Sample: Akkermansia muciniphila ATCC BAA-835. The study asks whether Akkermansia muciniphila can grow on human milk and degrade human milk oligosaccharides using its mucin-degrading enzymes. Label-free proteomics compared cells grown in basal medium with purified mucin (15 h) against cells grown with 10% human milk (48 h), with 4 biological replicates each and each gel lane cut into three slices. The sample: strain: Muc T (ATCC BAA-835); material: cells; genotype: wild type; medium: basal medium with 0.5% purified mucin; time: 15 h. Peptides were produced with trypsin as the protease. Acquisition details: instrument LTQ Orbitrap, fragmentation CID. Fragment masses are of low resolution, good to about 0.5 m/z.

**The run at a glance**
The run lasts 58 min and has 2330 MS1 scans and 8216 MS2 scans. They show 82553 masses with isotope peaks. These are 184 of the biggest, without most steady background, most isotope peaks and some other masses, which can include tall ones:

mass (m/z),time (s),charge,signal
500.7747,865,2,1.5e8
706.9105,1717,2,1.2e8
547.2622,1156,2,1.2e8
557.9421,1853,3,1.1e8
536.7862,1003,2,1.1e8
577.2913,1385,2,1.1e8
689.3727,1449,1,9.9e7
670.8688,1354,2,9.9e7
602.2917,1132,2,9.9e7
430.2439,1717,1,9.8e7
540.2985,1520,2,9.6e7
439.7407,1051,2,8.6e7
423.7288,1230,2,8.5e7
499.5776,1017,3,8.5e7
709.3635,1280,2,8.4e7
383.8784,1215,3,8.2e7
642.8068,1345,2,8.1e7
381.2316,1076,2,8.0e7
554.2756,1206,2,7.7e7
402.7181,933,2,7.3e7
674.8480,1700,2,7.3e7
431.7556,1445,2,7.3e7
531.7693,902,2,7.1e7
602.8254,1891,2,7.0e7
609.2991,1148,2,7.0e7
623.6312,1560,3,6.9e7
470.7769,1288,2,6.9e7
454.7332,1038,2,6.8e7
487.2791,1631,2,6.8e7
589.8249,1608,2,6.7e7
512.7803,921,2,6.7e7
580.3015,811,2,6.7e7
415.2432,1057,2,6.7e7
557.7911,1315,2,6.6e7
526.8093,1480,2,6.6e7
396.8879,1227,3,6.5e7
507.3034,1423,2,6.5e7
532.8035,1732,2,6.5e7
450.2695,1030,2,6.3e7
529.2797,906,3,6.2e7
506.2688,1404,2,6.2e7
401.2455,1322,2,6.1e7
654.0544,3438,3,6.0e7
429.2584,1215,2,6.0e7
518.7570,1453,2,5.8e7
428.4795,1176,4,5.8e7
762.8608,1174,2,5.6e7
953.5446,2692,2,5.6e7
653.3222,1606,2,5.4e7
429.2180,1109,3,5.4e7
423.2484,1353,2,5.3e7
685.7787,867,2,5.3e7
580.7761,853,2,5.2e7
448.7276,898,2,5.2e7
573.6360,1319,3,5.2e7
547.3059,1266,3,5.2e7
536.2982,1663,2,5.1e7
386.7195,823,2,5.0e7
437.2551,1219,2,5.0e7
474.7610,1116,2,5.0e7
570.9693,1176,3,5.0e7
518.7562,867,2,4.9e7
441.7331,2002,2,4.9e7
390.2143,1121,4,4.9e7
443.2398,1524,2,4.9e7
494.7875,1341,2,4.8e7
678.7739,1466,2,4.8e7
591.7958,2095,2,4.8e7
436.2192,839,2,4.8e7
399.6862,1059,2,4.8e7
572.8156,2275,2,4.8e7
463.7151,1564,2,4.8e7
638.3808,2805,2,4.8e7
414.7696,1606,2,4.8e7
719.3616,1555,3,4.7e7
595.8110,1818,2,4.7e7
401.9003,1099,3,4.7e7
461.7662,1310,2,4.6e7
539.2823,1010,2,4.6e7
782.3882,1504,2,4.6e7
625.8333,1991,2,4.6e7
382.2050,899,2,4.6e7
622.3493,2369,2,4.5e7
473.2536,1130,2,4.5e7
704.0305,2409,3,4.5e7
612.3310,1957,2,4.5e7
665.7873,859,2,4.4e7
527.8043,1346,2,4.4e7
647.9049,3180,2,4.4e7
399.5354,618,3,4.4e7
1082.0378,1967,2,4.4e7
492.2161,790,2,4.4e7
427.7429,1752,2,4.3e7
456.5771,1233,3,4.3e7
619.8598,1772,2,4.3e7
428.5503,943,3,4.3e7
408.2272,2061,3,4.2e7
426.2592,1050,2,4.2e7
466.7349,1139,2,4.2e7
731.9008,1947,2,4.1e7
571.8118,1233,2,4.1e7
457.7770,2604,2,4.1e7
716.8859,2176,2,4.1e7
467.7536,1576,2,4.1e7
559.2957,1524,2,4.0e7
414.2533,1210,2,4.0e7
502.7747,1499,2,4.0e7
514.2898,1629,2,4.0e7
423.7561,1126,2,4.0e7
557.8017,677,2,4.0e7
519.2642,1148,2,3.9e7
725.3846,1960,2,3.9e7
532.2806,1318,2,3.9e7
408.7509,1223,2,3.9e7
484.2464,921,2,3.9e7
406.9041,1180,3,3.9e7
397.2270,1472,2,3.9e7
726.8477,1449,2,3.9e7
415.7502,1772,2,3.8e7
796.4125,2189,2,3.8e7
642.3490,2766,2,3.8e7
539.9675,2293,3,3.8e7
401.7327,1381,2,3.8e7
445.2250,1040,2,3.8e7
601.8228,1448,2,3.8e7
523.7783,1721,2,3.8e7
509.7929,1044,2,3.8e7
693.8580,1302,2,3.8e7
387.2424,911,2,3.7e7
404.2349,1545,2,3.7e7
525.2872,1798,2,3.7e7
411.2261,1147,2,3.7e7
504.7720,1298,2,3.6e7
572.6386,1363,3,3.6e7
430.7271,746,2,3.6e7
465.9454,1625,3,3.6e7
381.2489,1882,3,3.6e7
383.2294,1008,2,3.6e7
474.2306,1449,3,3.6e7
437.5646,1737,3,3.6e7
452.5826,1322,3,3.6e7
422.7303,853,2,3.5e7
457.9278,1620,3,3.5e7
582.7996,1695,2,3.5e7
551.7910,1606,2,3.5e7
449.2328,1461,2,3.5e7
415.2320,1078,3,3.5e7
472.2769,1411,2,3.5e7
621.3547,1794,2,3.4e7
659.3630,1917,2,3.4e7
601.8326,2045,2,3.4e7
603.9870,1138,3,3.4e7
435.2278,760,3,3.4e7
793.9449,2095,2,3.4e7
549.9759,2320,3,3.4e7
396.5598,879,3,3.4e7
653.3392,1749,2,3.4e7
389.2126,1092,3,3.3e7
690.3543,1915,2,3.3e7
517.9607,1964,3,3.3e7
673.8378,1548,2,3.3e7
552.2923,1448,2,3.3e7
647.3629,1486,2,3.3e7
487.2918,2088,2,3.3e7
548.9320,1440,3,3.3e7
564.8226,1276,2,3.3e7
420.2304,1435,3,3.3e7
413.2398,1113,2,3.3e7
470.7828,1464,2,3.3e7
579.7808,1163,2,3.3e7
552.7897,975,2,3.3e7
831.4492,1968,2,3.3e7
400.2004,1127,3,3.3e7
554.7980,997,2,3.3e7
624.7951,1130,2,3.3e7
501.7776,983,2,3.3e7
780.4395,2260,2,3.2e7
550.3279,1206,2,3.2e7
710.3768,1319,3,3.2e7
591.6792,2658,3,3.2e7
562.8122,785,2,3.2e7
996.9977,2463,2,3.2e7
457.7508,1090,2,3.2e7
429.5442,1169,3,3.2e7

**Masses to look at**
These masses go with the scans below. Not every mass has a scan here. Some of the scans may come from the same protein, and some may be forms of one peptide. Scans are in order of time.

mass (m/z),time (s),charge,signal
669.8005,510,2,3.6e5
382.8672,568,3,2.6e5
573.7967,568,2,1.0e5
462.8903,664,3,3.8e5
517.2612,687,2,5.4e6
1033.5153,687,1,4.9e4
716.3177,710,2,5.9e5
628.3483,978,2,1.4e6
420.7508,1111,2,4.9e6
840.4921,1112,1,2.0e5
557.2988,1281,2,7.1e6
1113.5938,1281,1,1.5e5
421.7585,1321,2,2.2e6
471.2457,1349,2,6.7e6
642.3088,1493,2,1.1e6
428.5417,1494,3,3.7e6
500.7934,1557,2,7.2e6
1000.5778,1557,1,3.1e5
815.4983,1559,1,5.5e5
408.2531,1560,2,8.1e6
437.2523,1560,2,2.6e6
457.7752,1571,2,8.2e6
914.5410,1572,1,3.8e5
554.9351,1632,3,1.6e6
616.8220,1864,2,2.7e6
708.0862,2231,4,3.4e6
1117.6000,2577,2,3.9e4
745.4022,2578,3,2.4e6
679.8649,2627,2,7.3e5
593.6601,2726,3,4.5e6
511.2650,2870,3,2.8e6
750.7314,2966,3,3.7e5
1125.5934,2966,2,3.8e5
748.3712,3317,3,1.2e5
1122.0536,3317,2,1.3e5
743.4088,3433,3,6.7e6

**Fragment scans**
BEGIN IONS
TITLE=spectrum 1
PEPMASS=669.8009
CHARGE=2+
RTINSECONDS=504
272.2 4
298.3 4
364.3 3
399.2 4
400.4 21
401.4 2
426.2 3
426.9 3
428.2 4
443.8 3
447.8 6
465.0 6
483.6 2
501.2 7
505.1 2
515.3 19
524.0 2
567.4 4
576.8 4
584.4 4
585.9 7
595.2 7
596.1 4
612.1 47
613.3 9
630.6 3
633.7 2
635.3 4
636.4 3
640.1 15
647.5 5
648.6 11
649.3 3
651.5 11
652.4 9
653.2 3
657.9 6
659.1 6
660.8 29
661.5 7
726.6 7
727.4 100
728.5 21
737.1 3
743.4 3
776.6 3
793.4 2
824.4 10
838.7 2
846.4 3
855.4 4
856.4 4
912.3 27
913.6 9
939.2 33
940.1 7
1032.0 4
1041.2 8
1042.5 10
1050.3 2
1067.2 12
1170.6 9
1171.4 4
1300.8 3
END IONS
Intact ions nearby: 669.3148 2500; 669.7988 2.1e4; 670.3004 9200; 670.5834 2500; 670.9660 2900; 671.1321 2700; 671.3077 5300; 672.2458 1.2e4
Annotation: y2 at 272.2 | y3 at 400.4 | y4 at 515.3 | y6 at 727.4 | y6²⁺ at 364.3 | y7 at 855.4 | y7²⁺ at 428.2 | y8 at 912.3 | y10 at 1170.6 | b3 at 298.3 | b6 at 612.1 | b8 at 824.4 | b9 at 939.2 | b10 at 1067.2 | b6-NH3 at 595.2 | b10-NH3 at 1050.3 | a4 at 399.2 | prec-H2O²⁺ at 660.8 | y3 M+1 at 401.4 | y6 M+1 at 728.5 | b9 M+1 at 940.1
What it could be:
  PAEEGQPDDQPR | 0.99
Source protein: non-specific serine/threonine protein kinase (Amuc_0080, B2ULD6)

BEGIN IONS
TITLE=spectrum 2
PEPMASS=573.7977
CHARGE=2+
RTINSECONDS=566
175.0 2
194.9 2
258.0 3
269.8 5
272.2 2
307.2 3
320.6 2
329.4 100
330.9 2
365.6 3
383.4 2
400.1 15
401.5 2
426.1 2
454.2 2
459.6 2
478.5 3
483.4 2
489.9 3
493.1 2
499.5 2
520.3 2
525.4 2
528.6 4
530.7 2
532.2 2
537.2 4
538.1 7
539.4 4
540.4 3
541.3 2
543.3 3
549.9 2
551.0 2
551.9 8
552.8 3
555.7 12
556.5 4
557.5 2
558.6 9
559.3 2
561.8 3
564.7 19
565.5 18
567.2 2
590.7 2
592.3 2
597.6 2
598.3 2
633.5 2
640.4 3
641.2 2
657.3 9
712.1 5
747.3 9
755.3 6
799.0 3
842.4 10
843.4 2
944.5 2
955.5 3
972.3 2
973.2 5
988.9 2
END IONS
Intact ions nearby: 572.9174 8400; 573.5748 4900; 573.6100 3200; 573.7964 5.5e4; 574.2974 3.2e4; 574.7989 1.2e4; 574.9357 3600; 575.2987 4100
Annotation: y3 at 400.1 | y5 at 657.3 | y5²⁺ at 329.4 | b7 at 747.3 | y5-NH3 at 640.4 | y6-NH3 at 755.3 | y7-NH3 at 842.4 | prec-H2O²⁺ at 564.7 | y7-NH3 M+1 at 843.4
What it could be:
  SSLSDTRPQR | 0.90
Source protein: Putative transmembrane protein (Amuc_0502, B2UNX0)

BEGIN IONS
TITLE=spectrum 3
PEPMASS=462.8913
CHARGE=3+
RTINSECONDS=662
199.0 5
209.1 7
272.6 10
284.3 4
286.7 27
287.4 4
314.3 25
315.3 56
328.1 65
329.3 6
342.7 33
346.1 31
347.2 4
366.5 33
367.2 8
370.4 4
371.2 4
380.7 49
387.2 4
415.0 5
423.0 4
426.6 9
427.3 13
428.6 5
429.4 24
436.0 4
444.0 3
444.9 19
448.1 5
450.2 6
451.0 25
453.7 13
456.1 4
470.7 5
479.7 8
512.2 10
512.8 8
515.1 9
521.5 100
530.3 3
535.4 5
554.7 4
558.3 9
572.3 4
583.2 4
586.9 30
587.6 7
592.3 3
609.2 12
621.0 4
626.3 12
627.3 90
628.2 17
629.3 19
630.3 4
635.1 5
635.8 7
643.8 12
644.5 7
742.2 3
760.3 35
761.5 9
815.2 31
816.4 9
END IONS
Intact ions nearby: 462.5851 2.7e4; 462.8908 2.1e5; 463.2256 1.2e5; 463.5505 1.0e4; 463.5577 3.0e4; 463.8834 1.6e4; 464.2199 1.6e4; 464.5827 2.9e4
Annotation: y6 at 530.3 | y7 at 627.3 | y7²⁺ at 314.3 | y11²⁺ at 521.5 | b2 at 209.1 | b3 at 346.1 | b5 at 572.3 | b6 at 629.3 | b6²⁺ at 315.3 | b7 at 760.3 | b7²⁺ at 380.7 | b8²⁺ at 429.4 | b9²⁺ at 479.7 | b12²⁺ at 592.3 | b13²⁺ at 621.0 | b3-H2O at 328.1 | b5²⁺ or b8³⁺ at 286.7 | y11-H2O²⁺ or y6-H2O at 512.2 | y7 M+1 at 628.2 | b6 M+1 at 630.3 | b7 M+1 at 761.5
What it could be:
  HAHPEGMPTPGAGK | 0.99
Source protein: non-specific serine/threonine protein kinase (Amuc_0080, B2ULD6)

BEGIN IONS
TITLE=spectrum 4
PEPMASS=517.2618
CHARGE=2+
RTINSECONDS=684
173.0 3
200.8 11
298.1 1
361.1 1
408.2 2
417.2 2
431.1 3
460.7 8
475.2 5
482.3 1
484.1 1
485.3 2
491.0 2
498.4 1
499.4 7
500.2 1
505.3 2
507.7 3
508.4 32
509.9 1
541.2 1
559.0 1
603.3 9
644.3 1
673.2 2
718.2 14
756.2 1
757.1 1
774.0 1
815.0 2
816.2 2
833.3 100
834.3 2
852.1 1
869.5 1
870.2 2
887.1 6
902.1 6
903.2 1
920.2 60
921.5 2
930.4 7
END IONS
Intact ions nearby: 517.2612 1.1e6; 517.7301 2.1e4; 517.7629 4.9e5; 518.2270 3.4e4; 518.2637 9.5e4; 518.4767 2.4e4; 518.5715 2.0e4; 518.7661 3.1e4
Annotation: y4 at 475.2 | y5 at 603.3 | y6 at 718.2 | y7 at 833.3 | y7²⁺ at 417.2 | y8 at 920.2 | y8²⁺ at 460.7 | b2 at 200.8 | b4 at 431.1 | b6 at 673.2 | b8 at 887.1 | y8-H2O at 902.1 | a2 at 173.0 | prec-H2O²⁺ at 508.4 | y7 M+1 at 834.3
What it could be:
  ISDDQNTLK | 0.99
Source protein: Catalase (Amuc_2070, B2UPA8)

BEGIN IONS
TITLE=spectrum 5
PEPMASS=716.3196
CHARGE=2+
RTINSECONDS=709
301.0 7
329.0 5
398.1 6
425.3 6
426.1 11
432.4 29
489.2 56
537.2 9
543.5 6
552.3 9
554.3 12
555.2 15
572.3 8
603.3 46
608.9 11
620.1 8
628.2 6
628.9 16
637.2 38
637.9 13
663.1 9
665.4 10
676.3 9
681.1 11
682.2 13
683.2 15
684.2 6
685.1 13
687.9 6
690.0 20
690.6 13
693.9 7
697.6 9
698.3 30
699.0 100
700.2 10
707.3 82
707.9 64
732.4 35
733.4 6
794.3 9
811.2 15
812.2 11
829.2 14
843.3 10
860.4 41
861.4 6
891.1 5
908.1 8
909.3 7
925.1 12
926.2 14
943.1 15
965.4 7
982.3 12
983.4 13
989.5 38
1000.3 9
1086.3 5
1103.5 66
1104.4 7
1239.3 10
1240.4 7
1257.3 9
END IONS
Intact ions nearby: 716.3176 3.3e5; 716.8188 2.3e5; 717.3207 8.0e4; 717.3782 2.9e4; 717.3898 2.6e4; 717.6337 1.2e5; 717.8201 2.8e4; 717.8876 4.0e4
Annotation: y3 at 432.4 | y4 at 489.2 | y5 at 603.3 | y6 at 732.4 | y7 at 860.4 | y8 at 989.5 | y9 at 1103.5 | y9²⁺ at 552.3 | y10²⁺ at 608.9 | y11²⁺ at 637.2 | y12²⁺ at 687.9 | b6 at 572.3 | b10 at 1000.3 | y7-NH3 at 843.3 | b5-H2O at 425.3 | b5-NH3 at 426.1 | b6-H2O at 554.3 | b6-NH3 at 555.2 | b10-NH3 at 983.4 | prec-H2O²⁺ at 707.3 | y6 M+1 at 733.4 | y7 M+1 at 861.4 | y9 M+1 at 1104.4
What it could be:
  GTGLNEQENGPC[Carbamidomethyl]R | 0.99
Source protein: UvrABC system protein A (Amuc_1452, B2UL01)

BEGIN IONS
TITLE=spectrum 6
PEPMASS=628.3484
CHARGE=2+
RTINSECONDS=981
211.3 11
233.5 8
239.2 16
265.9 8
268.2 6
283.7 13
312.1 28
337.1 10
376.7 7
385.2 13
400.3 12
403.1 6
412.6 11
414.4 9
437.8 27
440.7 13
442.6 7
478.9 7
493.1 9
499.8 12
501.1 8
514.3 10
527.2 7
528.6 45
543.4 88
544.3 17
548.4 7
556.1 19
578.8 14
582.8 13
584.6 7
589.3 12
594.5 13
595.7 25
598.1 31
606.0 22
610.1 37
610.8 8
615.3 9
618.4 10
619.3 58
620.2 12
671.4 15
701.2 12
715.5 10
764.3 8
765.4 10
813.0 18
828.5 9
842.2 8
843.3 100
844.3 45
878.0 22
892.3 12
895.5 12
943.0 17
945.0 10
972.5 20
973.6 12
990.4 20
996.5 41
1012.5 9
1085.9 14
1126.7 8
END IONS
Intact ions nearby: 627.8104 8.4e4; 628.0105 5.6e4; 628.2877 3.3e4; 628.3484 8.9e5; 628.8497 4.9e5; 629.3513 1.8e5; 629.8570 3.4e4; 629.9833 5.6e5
Annotation: no assignments
What it could be: no peptide assigned

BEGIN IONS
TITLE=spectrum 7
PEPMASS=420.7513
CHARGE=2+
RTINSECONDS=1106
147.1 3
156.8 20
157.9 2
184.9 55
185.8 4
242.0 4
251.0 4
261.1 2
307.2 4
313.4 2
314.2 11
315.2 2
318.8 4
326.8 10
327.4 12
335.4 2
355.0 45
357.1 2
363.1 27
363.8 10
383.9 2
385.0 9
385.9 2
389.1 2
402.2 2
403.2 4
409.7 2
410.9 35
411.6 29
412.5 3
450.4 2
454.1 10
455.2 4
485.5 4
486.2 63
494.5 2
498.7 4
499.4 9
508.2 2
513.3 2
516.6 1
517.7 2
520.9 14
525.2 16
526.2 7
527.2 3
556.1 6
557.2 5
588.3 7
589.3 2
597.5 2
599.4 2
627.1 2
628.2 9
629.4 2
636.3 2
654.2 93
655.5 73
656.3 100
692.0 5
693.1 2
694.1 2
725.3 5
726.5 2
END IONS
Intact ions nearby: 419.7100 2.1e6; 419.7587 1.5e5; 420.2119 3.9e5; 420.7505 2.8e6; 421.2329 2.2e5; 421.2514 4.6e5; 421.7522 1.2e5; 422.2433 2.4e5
Annotation: y1 at 147.1 | y5 at 486.2 | y6 at 599.4 | y7 at 656.3 | y8²⁺ at 385.0 | b2 at 184.9 | b3 at 242.0 | b4 at 355.0 | y3-H2O at 314.2 | a2 at 156.8 | prec-H2O²⁺ at 411.6
What it could be:
  AIGLPGNAK | 0.98
Source protein: Catalase (Amuc_2070, B2UPA8)

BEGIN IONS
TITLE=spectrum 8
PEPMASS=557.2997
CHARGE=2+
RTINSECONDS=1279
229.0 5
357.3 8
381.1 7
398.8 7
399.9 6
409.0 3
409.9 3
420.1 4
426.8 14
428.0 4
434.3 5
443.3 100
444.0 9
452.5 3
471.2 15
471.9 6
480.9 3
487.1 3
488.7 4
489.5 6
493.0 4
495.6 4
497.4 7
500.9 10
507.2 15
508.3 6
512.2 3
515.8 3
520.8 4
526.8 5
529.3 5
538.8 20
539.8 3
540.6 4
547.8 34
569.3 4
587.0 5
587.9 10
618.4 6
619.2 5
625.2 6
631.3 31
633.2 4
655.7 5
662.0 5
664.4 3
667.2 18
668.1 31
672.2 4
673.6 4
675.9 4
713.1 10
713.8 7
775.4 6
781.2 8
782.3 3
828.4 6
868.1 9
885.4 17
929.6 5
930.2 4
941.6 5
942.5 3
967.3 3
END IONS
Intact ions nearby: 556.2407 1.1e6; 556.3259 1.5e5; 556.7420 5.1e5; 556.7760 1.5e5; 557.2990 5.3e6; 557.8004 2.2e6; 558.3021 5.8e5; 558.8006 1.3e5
Annotation: y9 at 885.4 | y9²⁺ at 443.3 | y10²⁺ at 500.9 | b6 at 625.2 | y5-H2O at 471.2
What it could be:
  IDPDLASGVAR | 0.95
Source protein: Catalase (Amuc_2070, B2UPA8)

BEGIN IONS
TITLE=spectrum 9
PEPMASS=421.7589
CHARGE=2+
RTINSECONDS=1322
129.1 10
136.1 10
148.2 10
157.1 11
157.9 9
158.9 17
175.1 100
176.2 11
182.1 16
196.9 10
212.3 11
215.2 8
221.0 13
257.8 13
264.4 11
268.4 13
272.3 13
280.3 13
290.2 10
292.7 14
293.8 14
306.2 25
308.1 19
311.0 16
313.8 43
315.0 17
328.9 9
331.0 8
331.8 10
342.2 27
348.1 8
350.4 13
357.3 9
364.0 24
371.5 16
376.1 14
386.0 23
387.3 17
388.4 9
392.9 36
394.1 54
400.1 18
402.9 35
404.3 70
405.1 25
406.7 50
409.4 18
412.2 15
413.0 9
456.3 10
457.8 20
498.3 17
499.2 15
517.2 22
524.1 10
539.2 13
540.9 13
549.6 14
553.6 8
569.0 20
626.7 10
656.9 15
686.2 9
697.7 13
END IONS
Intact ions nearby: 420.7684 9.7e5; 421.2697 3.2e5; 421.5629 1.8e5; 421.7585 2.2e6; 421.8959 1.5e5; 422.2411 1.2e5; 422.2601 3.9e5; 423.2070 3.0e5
Annotation: no assignments
What it could be: unassigned

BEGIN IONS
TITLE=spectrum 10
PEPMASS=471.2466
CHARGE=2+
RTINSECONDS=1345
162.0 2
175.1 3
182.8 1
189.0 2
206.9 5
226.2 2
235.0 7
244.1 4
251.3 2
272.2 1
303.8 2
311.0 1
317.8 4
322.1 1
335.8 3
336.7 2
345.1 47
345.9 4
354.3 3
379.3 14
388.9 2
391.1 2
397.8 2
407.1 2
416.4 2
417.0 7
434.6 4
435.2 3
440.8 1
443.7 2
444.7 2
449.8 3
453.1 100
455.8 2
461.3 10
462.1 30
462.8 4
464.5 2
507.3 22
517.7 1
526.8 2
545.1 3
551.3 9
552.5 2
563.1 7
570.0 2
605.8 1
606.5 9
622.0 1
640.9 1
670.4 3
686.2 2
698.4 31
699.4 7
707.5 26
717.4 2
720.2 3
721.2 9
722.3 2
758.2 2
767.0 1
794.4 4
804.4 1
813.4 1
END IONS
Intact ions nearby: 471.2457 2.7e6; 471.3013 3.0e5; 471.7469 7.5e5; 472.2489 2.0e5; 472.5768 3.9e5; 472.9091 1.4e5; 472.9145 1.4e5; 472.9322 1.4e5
Annotation: y1 at 175.1 | y3 at 379.3 | y4 at 507.3 | y5 at 606.5 | y6 at 707.5 | y6²⁺ at 354.3 | y7 at 794.4 | b2 at 235.0 | b4 at 435.2 | prec-H2O²⁺ at 462.1
What it could be:
  FSTVQGFR | 0.99
Source protein: Catalase (Amuc_2070, B2UPA8)

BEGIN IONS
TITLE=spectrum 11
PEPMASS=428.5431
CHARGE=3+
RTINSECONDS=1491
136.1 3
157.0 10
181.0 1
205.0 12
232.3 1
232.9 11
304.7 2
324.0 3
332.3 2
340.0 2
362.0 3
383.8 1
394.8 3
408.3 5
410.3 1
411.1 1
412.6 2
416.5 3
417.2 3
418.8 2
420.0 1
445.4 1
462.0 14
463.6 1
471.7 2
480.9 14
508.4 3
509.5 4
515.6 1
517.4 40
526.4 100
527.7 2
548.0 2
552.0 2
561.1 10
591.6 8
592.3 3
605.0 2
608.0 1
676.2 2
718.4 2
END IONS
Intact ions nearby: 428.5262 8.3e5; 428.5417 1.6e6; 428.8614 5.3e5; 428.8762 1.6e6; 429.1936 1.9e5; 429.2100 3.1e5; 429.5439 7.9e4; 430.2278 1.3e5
Annotation: y8²⁺ at 462.0 | y9²⁺ at 526.4 | y10²⁺ at 591.6 | y10³⁺ at 394.8 | b2 at 232.9 | b3 at 362.0 | y9-H2O²⁺ at 517.4 | a2 at 205.0 | immonium Y at 136.1
What it could be:
  TMEGFGIHTYK | 0.99
Source protein: Catalase (Amuc_2070, B2UPA8)

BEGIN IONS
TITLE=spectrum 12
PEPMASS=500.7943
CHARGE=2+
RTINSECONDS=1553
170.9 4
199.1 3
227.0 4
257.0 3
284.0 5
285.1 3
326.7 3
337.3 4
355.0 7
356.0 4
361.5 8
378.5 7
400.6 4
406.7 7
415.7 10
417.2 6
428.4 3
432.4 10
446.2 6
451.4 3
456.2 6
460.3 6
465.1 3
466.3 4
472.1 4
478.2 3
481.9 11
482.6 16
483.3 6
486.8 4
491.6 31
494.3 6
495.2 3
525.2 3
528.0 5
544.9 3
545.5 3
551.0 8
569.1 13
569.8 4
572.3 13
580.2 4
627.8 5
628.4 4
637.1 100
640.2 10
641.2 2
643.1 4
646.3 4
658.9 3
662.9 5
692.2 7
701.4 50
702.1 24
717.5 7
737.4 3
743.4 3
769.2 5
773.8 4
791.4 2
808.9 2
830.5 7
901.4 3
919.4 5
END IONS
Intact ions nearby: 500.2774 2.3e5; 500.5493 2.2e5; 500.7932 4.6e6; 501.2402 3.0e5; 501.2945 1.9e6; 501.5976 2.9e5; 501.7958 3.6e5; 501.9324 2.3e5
Annotation: y4 at 432.4 | y6 at 646.3 | y7 at 717.5 | y8 at 830.5 | y8²⁺ at 415.7 | b5 at 456.2 | b6 at 569.1 | b7 at 640.2 | b4-H2O at 337.3 | b8-H2O at 737.4 | prec-H2O²⁺ at 491.6 | b7 M+1 at 641.2
What it could be:
  AVLATLADAR | 0.99
Source protein: Ornithine carbamoyltransferase (arcB, B2UML6)

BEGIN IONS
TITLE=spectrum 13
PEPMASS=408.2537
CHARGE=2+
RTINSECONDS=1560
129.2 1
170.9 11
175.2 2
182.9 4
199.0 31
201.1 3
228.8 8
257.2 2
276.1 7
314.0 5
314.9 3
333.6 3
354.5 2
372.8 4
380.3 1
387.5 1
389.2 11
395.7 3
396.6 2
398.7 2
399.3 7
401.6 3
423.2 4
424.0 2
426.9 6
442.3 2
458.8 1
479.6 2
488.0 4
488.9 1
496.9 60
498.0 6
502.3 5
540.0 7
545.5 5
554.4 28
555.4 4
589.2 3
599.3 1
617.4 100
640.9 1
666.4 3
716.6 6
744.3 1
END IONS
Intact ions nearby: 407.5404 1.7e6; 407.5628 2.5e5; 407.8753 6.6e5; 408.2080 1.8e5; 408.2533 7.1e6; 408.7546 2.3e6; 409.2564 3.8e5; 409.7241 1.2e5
Annotation: y2 at 276.1 | y3 at 389.2 | y4 at 502.3 | y5 at 617.4 | y6 at 716.6 | b2 at 199.0 | b3 at 314.0 | a2 at 170.9
What it could be:
  VVDLLTR | 0.99
Source protein: Catalase (Amuc_2070, B2UPA8)

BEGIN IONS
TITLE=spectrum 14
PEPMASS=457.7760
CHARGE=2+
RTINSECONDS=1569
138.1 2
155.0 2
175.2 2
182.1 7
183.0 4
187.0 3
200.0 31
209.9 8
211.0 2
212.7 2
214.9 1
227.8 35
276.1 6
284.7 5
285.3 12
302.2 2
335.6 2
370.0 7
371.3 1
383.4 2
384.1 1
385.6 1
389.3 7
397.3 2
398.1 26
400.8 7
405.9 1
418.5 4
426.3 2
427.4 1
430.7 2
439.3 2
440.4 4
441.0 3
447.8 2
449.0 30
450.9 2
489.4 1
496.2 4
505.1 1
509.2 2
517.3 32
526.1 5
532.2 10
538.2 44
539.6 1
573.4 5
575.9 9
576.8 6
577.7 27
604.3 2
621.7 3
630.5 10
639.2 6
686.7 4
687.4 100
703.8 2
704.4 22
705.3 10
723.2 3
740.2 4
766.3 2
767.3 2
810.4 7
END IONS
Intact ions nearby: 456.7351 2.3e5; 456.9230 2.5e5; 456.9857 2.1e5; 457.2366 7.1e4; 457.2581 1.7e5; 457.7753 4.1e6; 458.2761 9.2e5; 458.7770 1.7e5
Annotation: y1 at 175.2 | y2 at 276.1 | y3 at 389.3 | y4 at 517.3 | y5 at 630.5 | y6 at 687.4 | y7²⁺ at 400.8 | b2 at 227.8 | b3 at 285.3 | b4 at 398.1 | b6 at 639.2 | a2 at 200.0 | prec-H2O²⁺ at 449.0
What it could be:
  NLGIQLTR | 0.99
Source protein: Catalase (Amuc_2070, B2UPA8)

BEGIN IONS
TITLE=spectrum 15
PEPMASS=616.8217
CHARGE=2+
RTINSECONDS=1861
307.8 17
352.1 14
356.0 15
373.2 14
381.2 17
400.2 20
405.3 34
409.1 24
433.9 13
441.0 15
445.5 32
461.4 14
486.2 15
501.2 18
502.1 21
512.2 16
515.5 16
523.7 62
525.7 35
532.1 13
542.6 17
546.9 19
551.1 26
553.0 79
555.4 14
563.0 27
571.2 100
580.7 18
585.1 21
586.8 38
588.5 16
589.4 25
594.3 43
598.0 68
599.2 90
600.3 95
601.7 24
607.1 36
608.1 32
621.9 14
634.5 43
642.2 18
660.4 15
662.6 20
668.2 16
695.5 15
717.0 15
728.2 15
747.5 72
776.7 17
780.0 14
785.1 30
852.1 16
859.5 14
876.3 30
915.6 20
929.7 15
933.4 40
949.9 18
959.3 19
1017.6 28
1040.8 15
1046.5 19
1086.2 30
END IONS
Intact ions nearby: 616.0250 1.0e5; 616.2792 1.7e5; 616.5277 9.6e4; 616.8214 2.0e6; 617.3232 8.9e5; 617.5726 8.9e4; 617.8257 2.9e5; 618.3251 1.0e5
Annotation: y6 at 747.5 | y7 at 876.3 | y8 at 933.4 | b5 at 486.2 | b6 at 642.2 | b10 at 1086.2
What it could be:
  EVAGERAIMEK | 0.90
Source protein: ABC transporter (CXU22_09885, A0A2N8HAR8)

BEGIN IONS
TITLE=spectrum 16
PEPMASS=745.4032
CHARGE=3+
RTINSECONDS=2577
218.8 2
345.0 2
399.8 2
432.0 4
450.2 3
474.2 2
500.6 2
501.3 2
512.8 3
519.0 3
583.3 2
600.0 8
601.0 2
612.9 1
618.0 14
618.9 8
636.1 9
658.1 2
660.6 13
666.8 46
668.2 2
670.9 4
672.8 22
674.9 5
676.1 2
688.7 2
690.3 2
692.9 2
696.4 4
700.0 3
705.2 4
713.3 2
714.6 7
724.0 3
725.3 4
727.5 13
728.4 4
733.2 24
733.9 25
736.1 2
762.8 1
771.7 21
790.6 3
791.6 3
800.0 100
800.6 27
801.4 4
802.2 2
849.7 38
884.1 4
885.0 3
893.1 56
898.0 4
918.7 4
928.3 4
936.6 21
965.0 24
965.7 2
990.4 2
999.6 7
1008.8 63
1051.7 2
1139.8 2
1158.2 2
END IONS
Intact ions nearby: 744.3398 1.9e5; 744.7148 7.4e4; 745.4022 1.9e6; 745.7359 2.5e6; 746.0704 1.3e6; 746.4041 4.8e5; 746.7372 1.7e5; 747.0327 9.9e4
Annotation: y13²⁺ at 670.9 | y15²⁺ at 771.7 | y16²⁺ at 800.0 | y17²⁺ at 849.7 | y18²⁺ at 893.1 | y19²⁺ at 936.6 | y20²⁺ at 965.0 | y21²⁺ at 1008.8 | y21³⁺ at 672.8 | b7 at 636.1 | b15²⁺ at 660.6 | y14-H2O²⁺ at 705.2 | b6-H2O at 519.0 | b7-H2O at 618.0 | b11-H2O²⁺ at 474.2
What it could be:
  FASGSSVGNSALGAIVLAEATRR | 0.99
Source protein: Fructose-bisphosphate aldolase (Amuc_0721, B2UQ23)

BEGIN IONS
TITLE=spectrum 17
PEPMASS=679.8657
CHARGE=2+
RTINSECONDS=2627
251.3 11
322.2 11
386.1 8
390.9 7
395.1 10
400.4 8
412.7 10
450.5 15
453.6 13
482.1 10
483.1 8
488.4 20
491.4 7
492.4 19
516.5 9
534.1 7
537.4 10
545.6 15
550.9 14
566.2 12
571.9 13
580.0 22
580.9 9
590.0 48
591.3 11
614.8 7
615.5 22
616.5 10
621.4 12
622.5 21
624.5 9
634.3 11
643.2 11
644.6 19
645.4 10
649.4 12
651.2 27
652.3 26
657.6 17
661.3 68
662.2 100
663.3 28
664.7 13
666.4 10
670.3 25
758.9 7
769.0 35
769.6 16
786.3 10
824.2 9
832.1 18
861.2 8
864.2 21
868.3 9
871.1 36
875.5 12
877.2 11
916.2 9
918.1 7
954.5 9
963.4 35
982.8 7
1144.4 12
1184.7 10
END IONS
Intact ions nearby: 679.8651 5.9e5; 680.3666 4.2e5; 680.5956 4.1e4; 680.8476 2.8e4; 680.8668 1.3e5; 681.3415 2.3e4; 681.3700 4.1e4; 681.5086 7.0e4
Annotation: y3 at 390.9 | y7 at 769.0 | y8 at 916.2 | y10 at 1144.4 | b5 at 590.0 | b8 at 871.1
What it could be:
  TLDLFPAIPDEK | 0.90
Source protein: Delta-aminolevulinic acid dehydratase (Amuc_1730, B2UMJ2)

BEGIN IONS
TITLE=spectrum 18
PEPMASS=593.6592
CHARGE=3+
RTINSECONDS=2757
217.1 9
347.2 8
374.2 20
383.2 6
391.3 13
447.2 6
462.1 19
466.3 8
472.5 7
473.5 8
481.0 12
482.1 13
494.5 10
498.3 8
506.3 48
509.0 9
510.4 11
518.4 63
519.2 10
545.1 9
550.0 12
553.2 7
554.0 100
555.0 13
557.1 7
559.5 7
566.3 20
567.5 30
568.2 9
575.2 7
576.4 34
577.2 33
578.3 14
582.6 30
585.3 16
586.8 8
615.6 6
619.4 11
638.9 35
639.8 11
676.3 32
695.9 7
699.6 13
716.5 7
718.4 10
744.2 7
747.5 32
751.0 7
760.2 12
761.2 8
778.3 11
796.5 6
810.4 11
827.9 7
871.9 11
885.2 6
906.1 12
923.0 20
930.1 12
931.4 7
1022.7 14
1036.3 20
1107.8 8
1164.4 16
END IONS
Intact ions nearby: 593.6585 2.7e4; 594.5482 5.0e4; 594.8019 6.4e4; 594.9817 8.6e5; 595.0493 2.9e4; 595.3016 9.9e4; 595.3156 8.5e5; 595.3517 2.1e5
Annotation: no assignments
What it could be: no reliable match

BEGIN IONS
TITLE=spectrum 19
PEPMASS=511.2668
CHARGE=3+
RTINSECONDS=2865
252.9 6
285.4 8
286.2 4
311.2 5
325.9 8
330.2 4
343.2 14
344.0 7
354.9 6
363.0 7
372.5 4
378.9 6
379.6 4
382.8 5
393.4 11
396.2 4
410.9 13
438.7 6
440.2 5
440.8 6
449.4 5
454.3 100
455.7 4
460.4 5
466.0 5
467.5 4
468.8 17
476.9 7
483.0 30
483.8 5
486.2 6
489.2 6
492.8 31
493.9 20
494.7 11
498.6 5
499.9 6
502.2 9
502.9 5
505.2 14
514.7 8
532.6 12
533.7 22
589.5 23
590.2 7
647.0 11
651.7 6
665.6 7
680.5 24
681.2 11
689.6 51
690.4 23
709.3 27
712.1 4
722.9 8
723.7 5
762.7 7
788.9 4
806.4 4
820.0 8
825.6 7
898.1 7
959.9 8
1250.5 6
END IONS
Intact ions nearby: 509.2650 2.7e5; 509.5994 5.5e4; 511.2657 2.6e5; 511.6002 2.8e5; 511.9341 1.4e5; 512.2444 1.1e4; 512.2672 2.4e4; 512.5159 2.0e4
Annotation: y6²⁺ at 410.9 | y8²⁺ at 532.6 | y9²⁺ at 589.5 | y9³⁺ at 393.4 | y11²⁺ at 689.6 | y12³⁺ at 492.8 | y11-H2O²⁺ at 680.5 | y11-H2O³⁺ or y11-NH3³⁺ at 454.3
What it could be:
  GPSLLEDFHFLEK | 0.85
Source protein: Catalase (Amuc_2070, B2UPA8)

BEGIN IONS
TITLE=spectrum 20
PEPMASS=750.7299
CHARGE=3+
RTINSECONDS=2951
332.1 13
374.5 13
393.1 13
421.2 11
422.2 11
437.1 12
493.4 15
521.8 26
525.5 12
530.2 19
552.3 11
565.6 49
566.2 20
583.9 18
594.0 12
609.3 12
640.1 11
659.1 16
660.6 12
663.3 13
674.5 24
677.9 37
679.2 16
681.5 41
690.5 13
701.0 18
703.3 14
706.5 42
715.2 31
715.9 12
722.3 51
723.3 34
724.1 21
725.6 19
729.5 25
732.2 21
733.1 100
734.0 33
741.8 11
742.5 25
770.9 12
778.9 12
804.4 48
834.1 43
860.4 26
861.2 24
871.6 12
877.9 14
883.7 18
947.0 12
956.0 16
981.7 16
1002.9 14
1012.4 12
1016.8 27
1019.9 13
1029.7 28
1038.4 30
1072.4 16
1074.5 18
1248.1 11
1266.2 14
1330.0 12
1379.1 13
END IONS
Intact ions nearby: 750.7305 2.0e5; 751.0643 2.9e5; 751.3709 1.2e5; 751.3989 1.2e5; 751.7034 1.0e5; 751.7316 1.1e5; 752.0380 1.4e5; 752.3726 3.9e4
Annotation: y5 at 530.2 | y7 at 742.5 | y8 at 871.6 | y11²⁺ at 594.0 | y16²⁺ at 834.1 | b4 at 421.2 | b13²⁺ at 690.5 | b15²⁺ at 804.4 | y7-NH3 at 725.6 | b3-H2O at 332.1 | b5-H2O at 566.2 | b6-H2O at 663.3 | b20-H2O²⁺ at 1029.7 | b6 or b13-H2O²⁺ at 681.5
What it could be:
  EGYAYPAVNVTTIEVINGALR | 0.90
Source protein: Fructose-bisphosphate aldolase (Amuc_0721, B2UQ23)

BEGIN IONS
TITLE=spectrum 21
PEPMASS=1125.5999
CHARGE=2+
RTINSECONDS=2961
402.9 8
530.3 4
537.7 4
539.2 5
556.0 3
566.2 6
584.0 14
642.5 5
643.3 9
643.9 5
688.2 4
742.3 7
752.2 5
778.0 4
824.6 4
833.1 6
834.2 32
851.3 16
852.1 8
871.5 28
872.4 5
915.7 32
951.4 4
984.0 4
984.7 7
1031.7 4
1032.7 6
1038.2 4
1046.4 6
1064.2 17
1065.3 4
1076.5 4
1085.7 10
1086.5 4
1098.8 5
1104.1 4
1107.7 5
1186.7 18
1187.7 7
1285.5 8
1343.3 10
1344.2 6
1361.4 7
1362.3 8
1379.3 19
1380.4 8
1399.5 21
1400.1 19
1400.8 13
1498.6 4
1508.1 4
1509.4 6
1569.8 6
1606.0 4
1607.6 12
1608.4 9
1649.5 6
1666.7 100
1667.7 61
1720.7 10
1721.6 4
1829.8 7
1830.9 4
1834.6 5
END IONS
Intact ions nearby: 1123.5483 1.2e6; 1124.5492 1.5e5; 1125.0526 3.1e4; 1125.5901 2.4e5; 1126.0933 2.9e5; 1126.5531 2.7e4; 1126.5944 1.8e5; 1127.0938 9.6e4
Same neutral mass as scan 20, in a different charge state and at about the same time. Recurring here: scan 20's y5, y7, y8 and y16²⁺.
Annotation: y5 at 530.3 | y7 at 742.3 | y8 at 871.5 | y10 at 1085.7 | y11 at 1186.7 | y12 at 1285.5 | y13 at 1399.5 | y14 at 1498.6 | y15 at 1569.8 | y16 at 1666.7 | y16²⁺ at 834.2 | y17 at 1829.8 | y17²⁺ at 915.7 | b5 at 584.0 | b7 at 752.2 | b8 at 851.3 | b10 at 1064.2 | b13 at 1379.3 | b15 at 1607.6 | b16 at 1720.7 | b17 at 1834.6 | b4-H2O at 402.9 | b5-H2O at 566.2 | b8-H2O at 833.1 | b10-H2O at 1046.4 | b13-H2O at 1361.4 | b13-NH3 at 1362.3 | a5 at 556.0 | y6 or y12²⁺ at 643.3 | b8 M+1 at 852.1 | y8 M+1 at 872.4 | b10 M+1 at 1065.3 | y10 M+1 at 1086.5 | y11 M+1 at 1187.7 | b13 M+1 at 1380.4 | b15 M+1 at 1608.4 | y16 M+1 at 1667.7 | b16 M+1 at 1721.6 | y17 M+1 at 1830.9
What it could be:
  EGYAYPAVNVTTIEVINGALR | 0.99
Source protein: Fructose-bisphosphate aldolase (Amuc_0721, B2UQ23)

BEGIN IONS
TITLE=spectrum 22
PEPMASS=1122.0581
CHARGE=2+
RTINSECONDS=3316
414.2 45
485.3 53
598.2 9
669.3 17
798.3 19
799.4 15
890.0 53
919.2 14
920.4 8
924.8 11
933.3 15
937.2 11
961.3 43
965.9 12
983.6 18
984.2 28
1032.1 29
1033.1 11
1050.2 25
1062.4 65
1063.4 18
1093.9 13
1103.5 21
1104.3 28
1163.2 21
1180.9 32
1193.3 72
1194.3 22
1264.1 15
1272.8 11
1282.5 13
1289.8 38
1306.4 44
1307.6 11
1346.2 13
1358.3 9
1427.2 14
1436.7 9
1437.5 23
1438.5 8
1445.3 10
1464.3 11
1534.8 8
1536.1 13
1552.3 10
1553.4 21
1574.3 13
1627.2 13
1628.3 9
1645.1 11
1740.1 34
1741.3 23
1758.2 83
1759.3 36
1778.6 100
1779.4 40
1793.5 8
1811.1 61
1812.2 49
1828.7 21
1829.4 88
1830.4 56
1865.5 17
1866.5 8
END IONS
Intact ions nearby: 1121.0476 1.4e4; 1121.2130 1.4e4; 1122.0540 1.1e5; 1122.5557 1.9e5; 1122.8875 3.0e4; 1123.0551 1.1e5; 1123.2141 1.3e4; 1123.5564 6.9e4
Annotation: y4 at 414.2 | y5 at 485.3 | y6 at 598.2 | y7 at 669.3 | y8 at 798.3 | y9 at 961.3 | y10 at 1062.4 | y11 at 1193.3 | y12 at 1306.4 | y13 at 1437.5 | y14 at 1552.3 | y16 at 1778.6 | y16²⁺ at 890.0 | y17 at 1865.5 | y17²⁺ at 933.3 | b8 at 937.2 | b9 at 1050.2 | b11 at 1282.5 | b12 at 1445.3 | b13 at 1574.3 | b16 at 1829.4 | b8-H2O at 919.2 | b9-H2O at 1032.1 | b10-H2O at 1163.2 | b9-H2O M+1 at 1033.1 | y10 M+1 at 1063.4 | y11 M+1 at 1194.3 | y13 M+1 at 1438.5 | y16 M+1 at 1779.4 | b16 M+1 at 1830.4 | y17 M+1 at 1866.5
What it could be:
  LYTSPEDMLMTYEALAPLGK | 0.99
Source protein: Fructose-bisphosphate aldolase (Amuc_0721, B2UQ23)

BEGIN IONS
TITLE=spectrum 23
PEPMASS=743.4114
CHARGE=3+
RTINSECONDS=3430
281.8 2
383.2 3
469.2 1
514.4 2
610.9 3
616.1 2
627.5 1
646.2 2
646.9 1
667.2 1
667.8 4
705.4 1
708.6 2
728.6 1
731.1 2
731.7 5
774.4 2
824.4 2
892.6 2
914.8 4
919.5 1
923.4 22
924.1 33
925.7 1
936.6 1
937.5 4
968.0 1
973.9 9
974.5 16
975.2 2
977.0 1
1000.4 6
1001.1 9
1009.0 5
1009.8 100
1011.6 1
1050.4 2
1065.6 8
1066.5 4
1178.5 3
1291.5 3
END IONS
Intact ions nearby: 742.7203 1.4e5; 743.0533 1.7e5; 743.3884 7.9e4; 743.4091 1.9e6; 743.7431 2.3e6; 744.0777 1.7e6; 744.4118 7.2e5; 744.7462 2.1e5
Annotation: y4 at 514.4 | y6 at 774.4 | y9 at 1065.6 | y10 at 1178.5 | y16²⁺ at 923.4 | y17²⁺ at 974.5 | y18²⁺ at 1009.8 | b4 at 383.2 | b12²⁺ at 610.9 | y18-H2O²⁺ at 1000.4 | y9 M+1 at 1066.5
What it could be:
  PIATPTQDIILGAYFLTHTR | 0.90

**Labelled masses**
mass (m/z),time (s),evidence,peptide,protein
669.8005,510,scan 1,PAEEGQPDDQPR,non-specific serine/threonine protein kinase (B2ULD6)
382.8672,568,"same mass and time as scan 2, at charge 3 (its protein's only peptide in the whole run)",SSLSDTRPQR,Putative transmembrane protein (B2UNX0) (rests on one peptide)
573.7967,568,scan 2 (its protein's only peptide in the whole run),SSLSDTRPQR,Putative transmembrane protein (B2UNX0) (rests on one peptide)
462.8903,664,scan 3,HAHPEGMPTPGAGK,non-specific serine/threonine protein kinase (B2ULD6)
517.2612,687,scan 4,ISDDQNTLK,Catalase (B2UPA8)
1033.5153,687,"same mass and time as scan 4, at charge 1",ISDDQNTLK,Catalase (B2UPA8)
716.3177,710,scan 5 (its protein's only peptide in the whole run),GTGLNEQENGPC[Carbamidomethyl]R,UvrABC system protein A (B2UL01) (rests on one peptide)
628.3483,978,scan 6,unknown,-
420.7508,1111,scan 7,AIGLPGNAK,Catalase (B2UPA8)
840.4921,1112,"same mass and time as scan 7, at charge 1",AIGLPGNAK,Catalase (B2UPA8)
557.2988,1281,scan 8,IDPDLASGVAR,Catalase (B2UPA8)
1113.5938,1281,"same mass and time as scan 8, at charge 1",IDPDLASGVAR,Catalase (B2UPA8)
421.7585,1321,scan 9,unknown,-
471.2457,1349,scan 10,FSTVQGFR,Catalase (B2UPA8)
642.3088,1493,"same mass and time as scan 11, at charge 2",TMEGFGIHTYK,Catalase (B2UPA8)
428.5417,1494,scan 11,TMEGFGIHTYK,Catalase (B2UPA8)
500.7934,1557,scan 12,AVLATLADAR,arcB
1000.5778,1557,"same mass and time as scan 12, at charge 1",AVLATLADAR,arcB
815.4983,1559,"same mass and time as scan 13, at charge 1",VVDLLTR,Catalase (B2UPA8)
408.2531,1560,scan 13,VVDLLTR,Catalase (B2UPA8)
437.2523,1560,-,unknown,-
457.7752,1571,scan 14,NLGIQLTR,Catalase (B2UPA8)
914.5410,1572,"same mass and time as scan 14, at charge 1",NLGIQLTR,Catalase (B2UPA8)
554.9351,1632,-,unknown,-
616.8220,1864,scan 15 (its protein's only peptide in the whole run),EVAGERAIMEK,ABC transporter (A0A2N8HAR8) (rests on one peptide)
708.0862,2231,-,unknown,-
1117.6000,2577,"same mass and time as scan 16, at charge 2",FASGSSVGNSALGAIVLAEATRR,Fructose-bisphosphate aldolase (B2UQ23)
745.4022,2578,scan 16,FASGSSVGNSALGAIVLAEATRR,Fructose-bisphosphate aldolase (B2UQ23)
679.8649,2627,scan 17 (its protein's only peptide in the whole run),TLDLFPAIPDEK,Delta-aminolevulinic acid dehydratase (B2UMJ2) (rests on one peptide)
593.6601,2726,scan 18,unknown,-
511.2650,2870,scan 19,GPSLLEDFHFLEK,Catalase (B2UPA8)
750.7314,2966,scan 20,EGYAYPAVNVTTIEVINGALR,Fructose-bisphosphate aldolase (B2UQ23)
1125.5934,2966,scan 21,EGYAYPAVNVTTIEVINGALR,Fructose-bisphosphate aldolase (B2UQ23)
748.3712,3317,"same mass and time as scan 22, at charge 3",LYTSPEDMLMTYEALAPLGK,Fructose-bisphosphate aldolase (B2UQ23)
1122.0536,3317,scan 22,LYTSPEDMLMTYEALAPLGK,Fructose-bisphosphate aldolase (B2UQ23)
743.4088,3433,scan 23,PIATPTQDIILGAYFLTHTR,-

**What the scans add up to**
- Scans 1 and 3: 2 peptides of non-specific serine/threonine protein kinase (Amuc_0080, B2ULD6). These scans cover residues 13-24 and 368-381 of its 928 residues.
- Scans 4, 7, 8, 10, 11, 13, 14 and 19: 8 peptides of Catalase (Amuc_2070, B2UPA8). These scans cover residues 86-94, 99-111, 164-171, 266-276, 539-564 and 692-700 of its 751 residues.
- Scans 16, 20, 21 and 22: 3 peptides of Fructose-bisphosphate aldolase (Amuc_0721, B2UQ23). These scans cover residues 19-39, 59-81 and 182-201 of its 343 residues.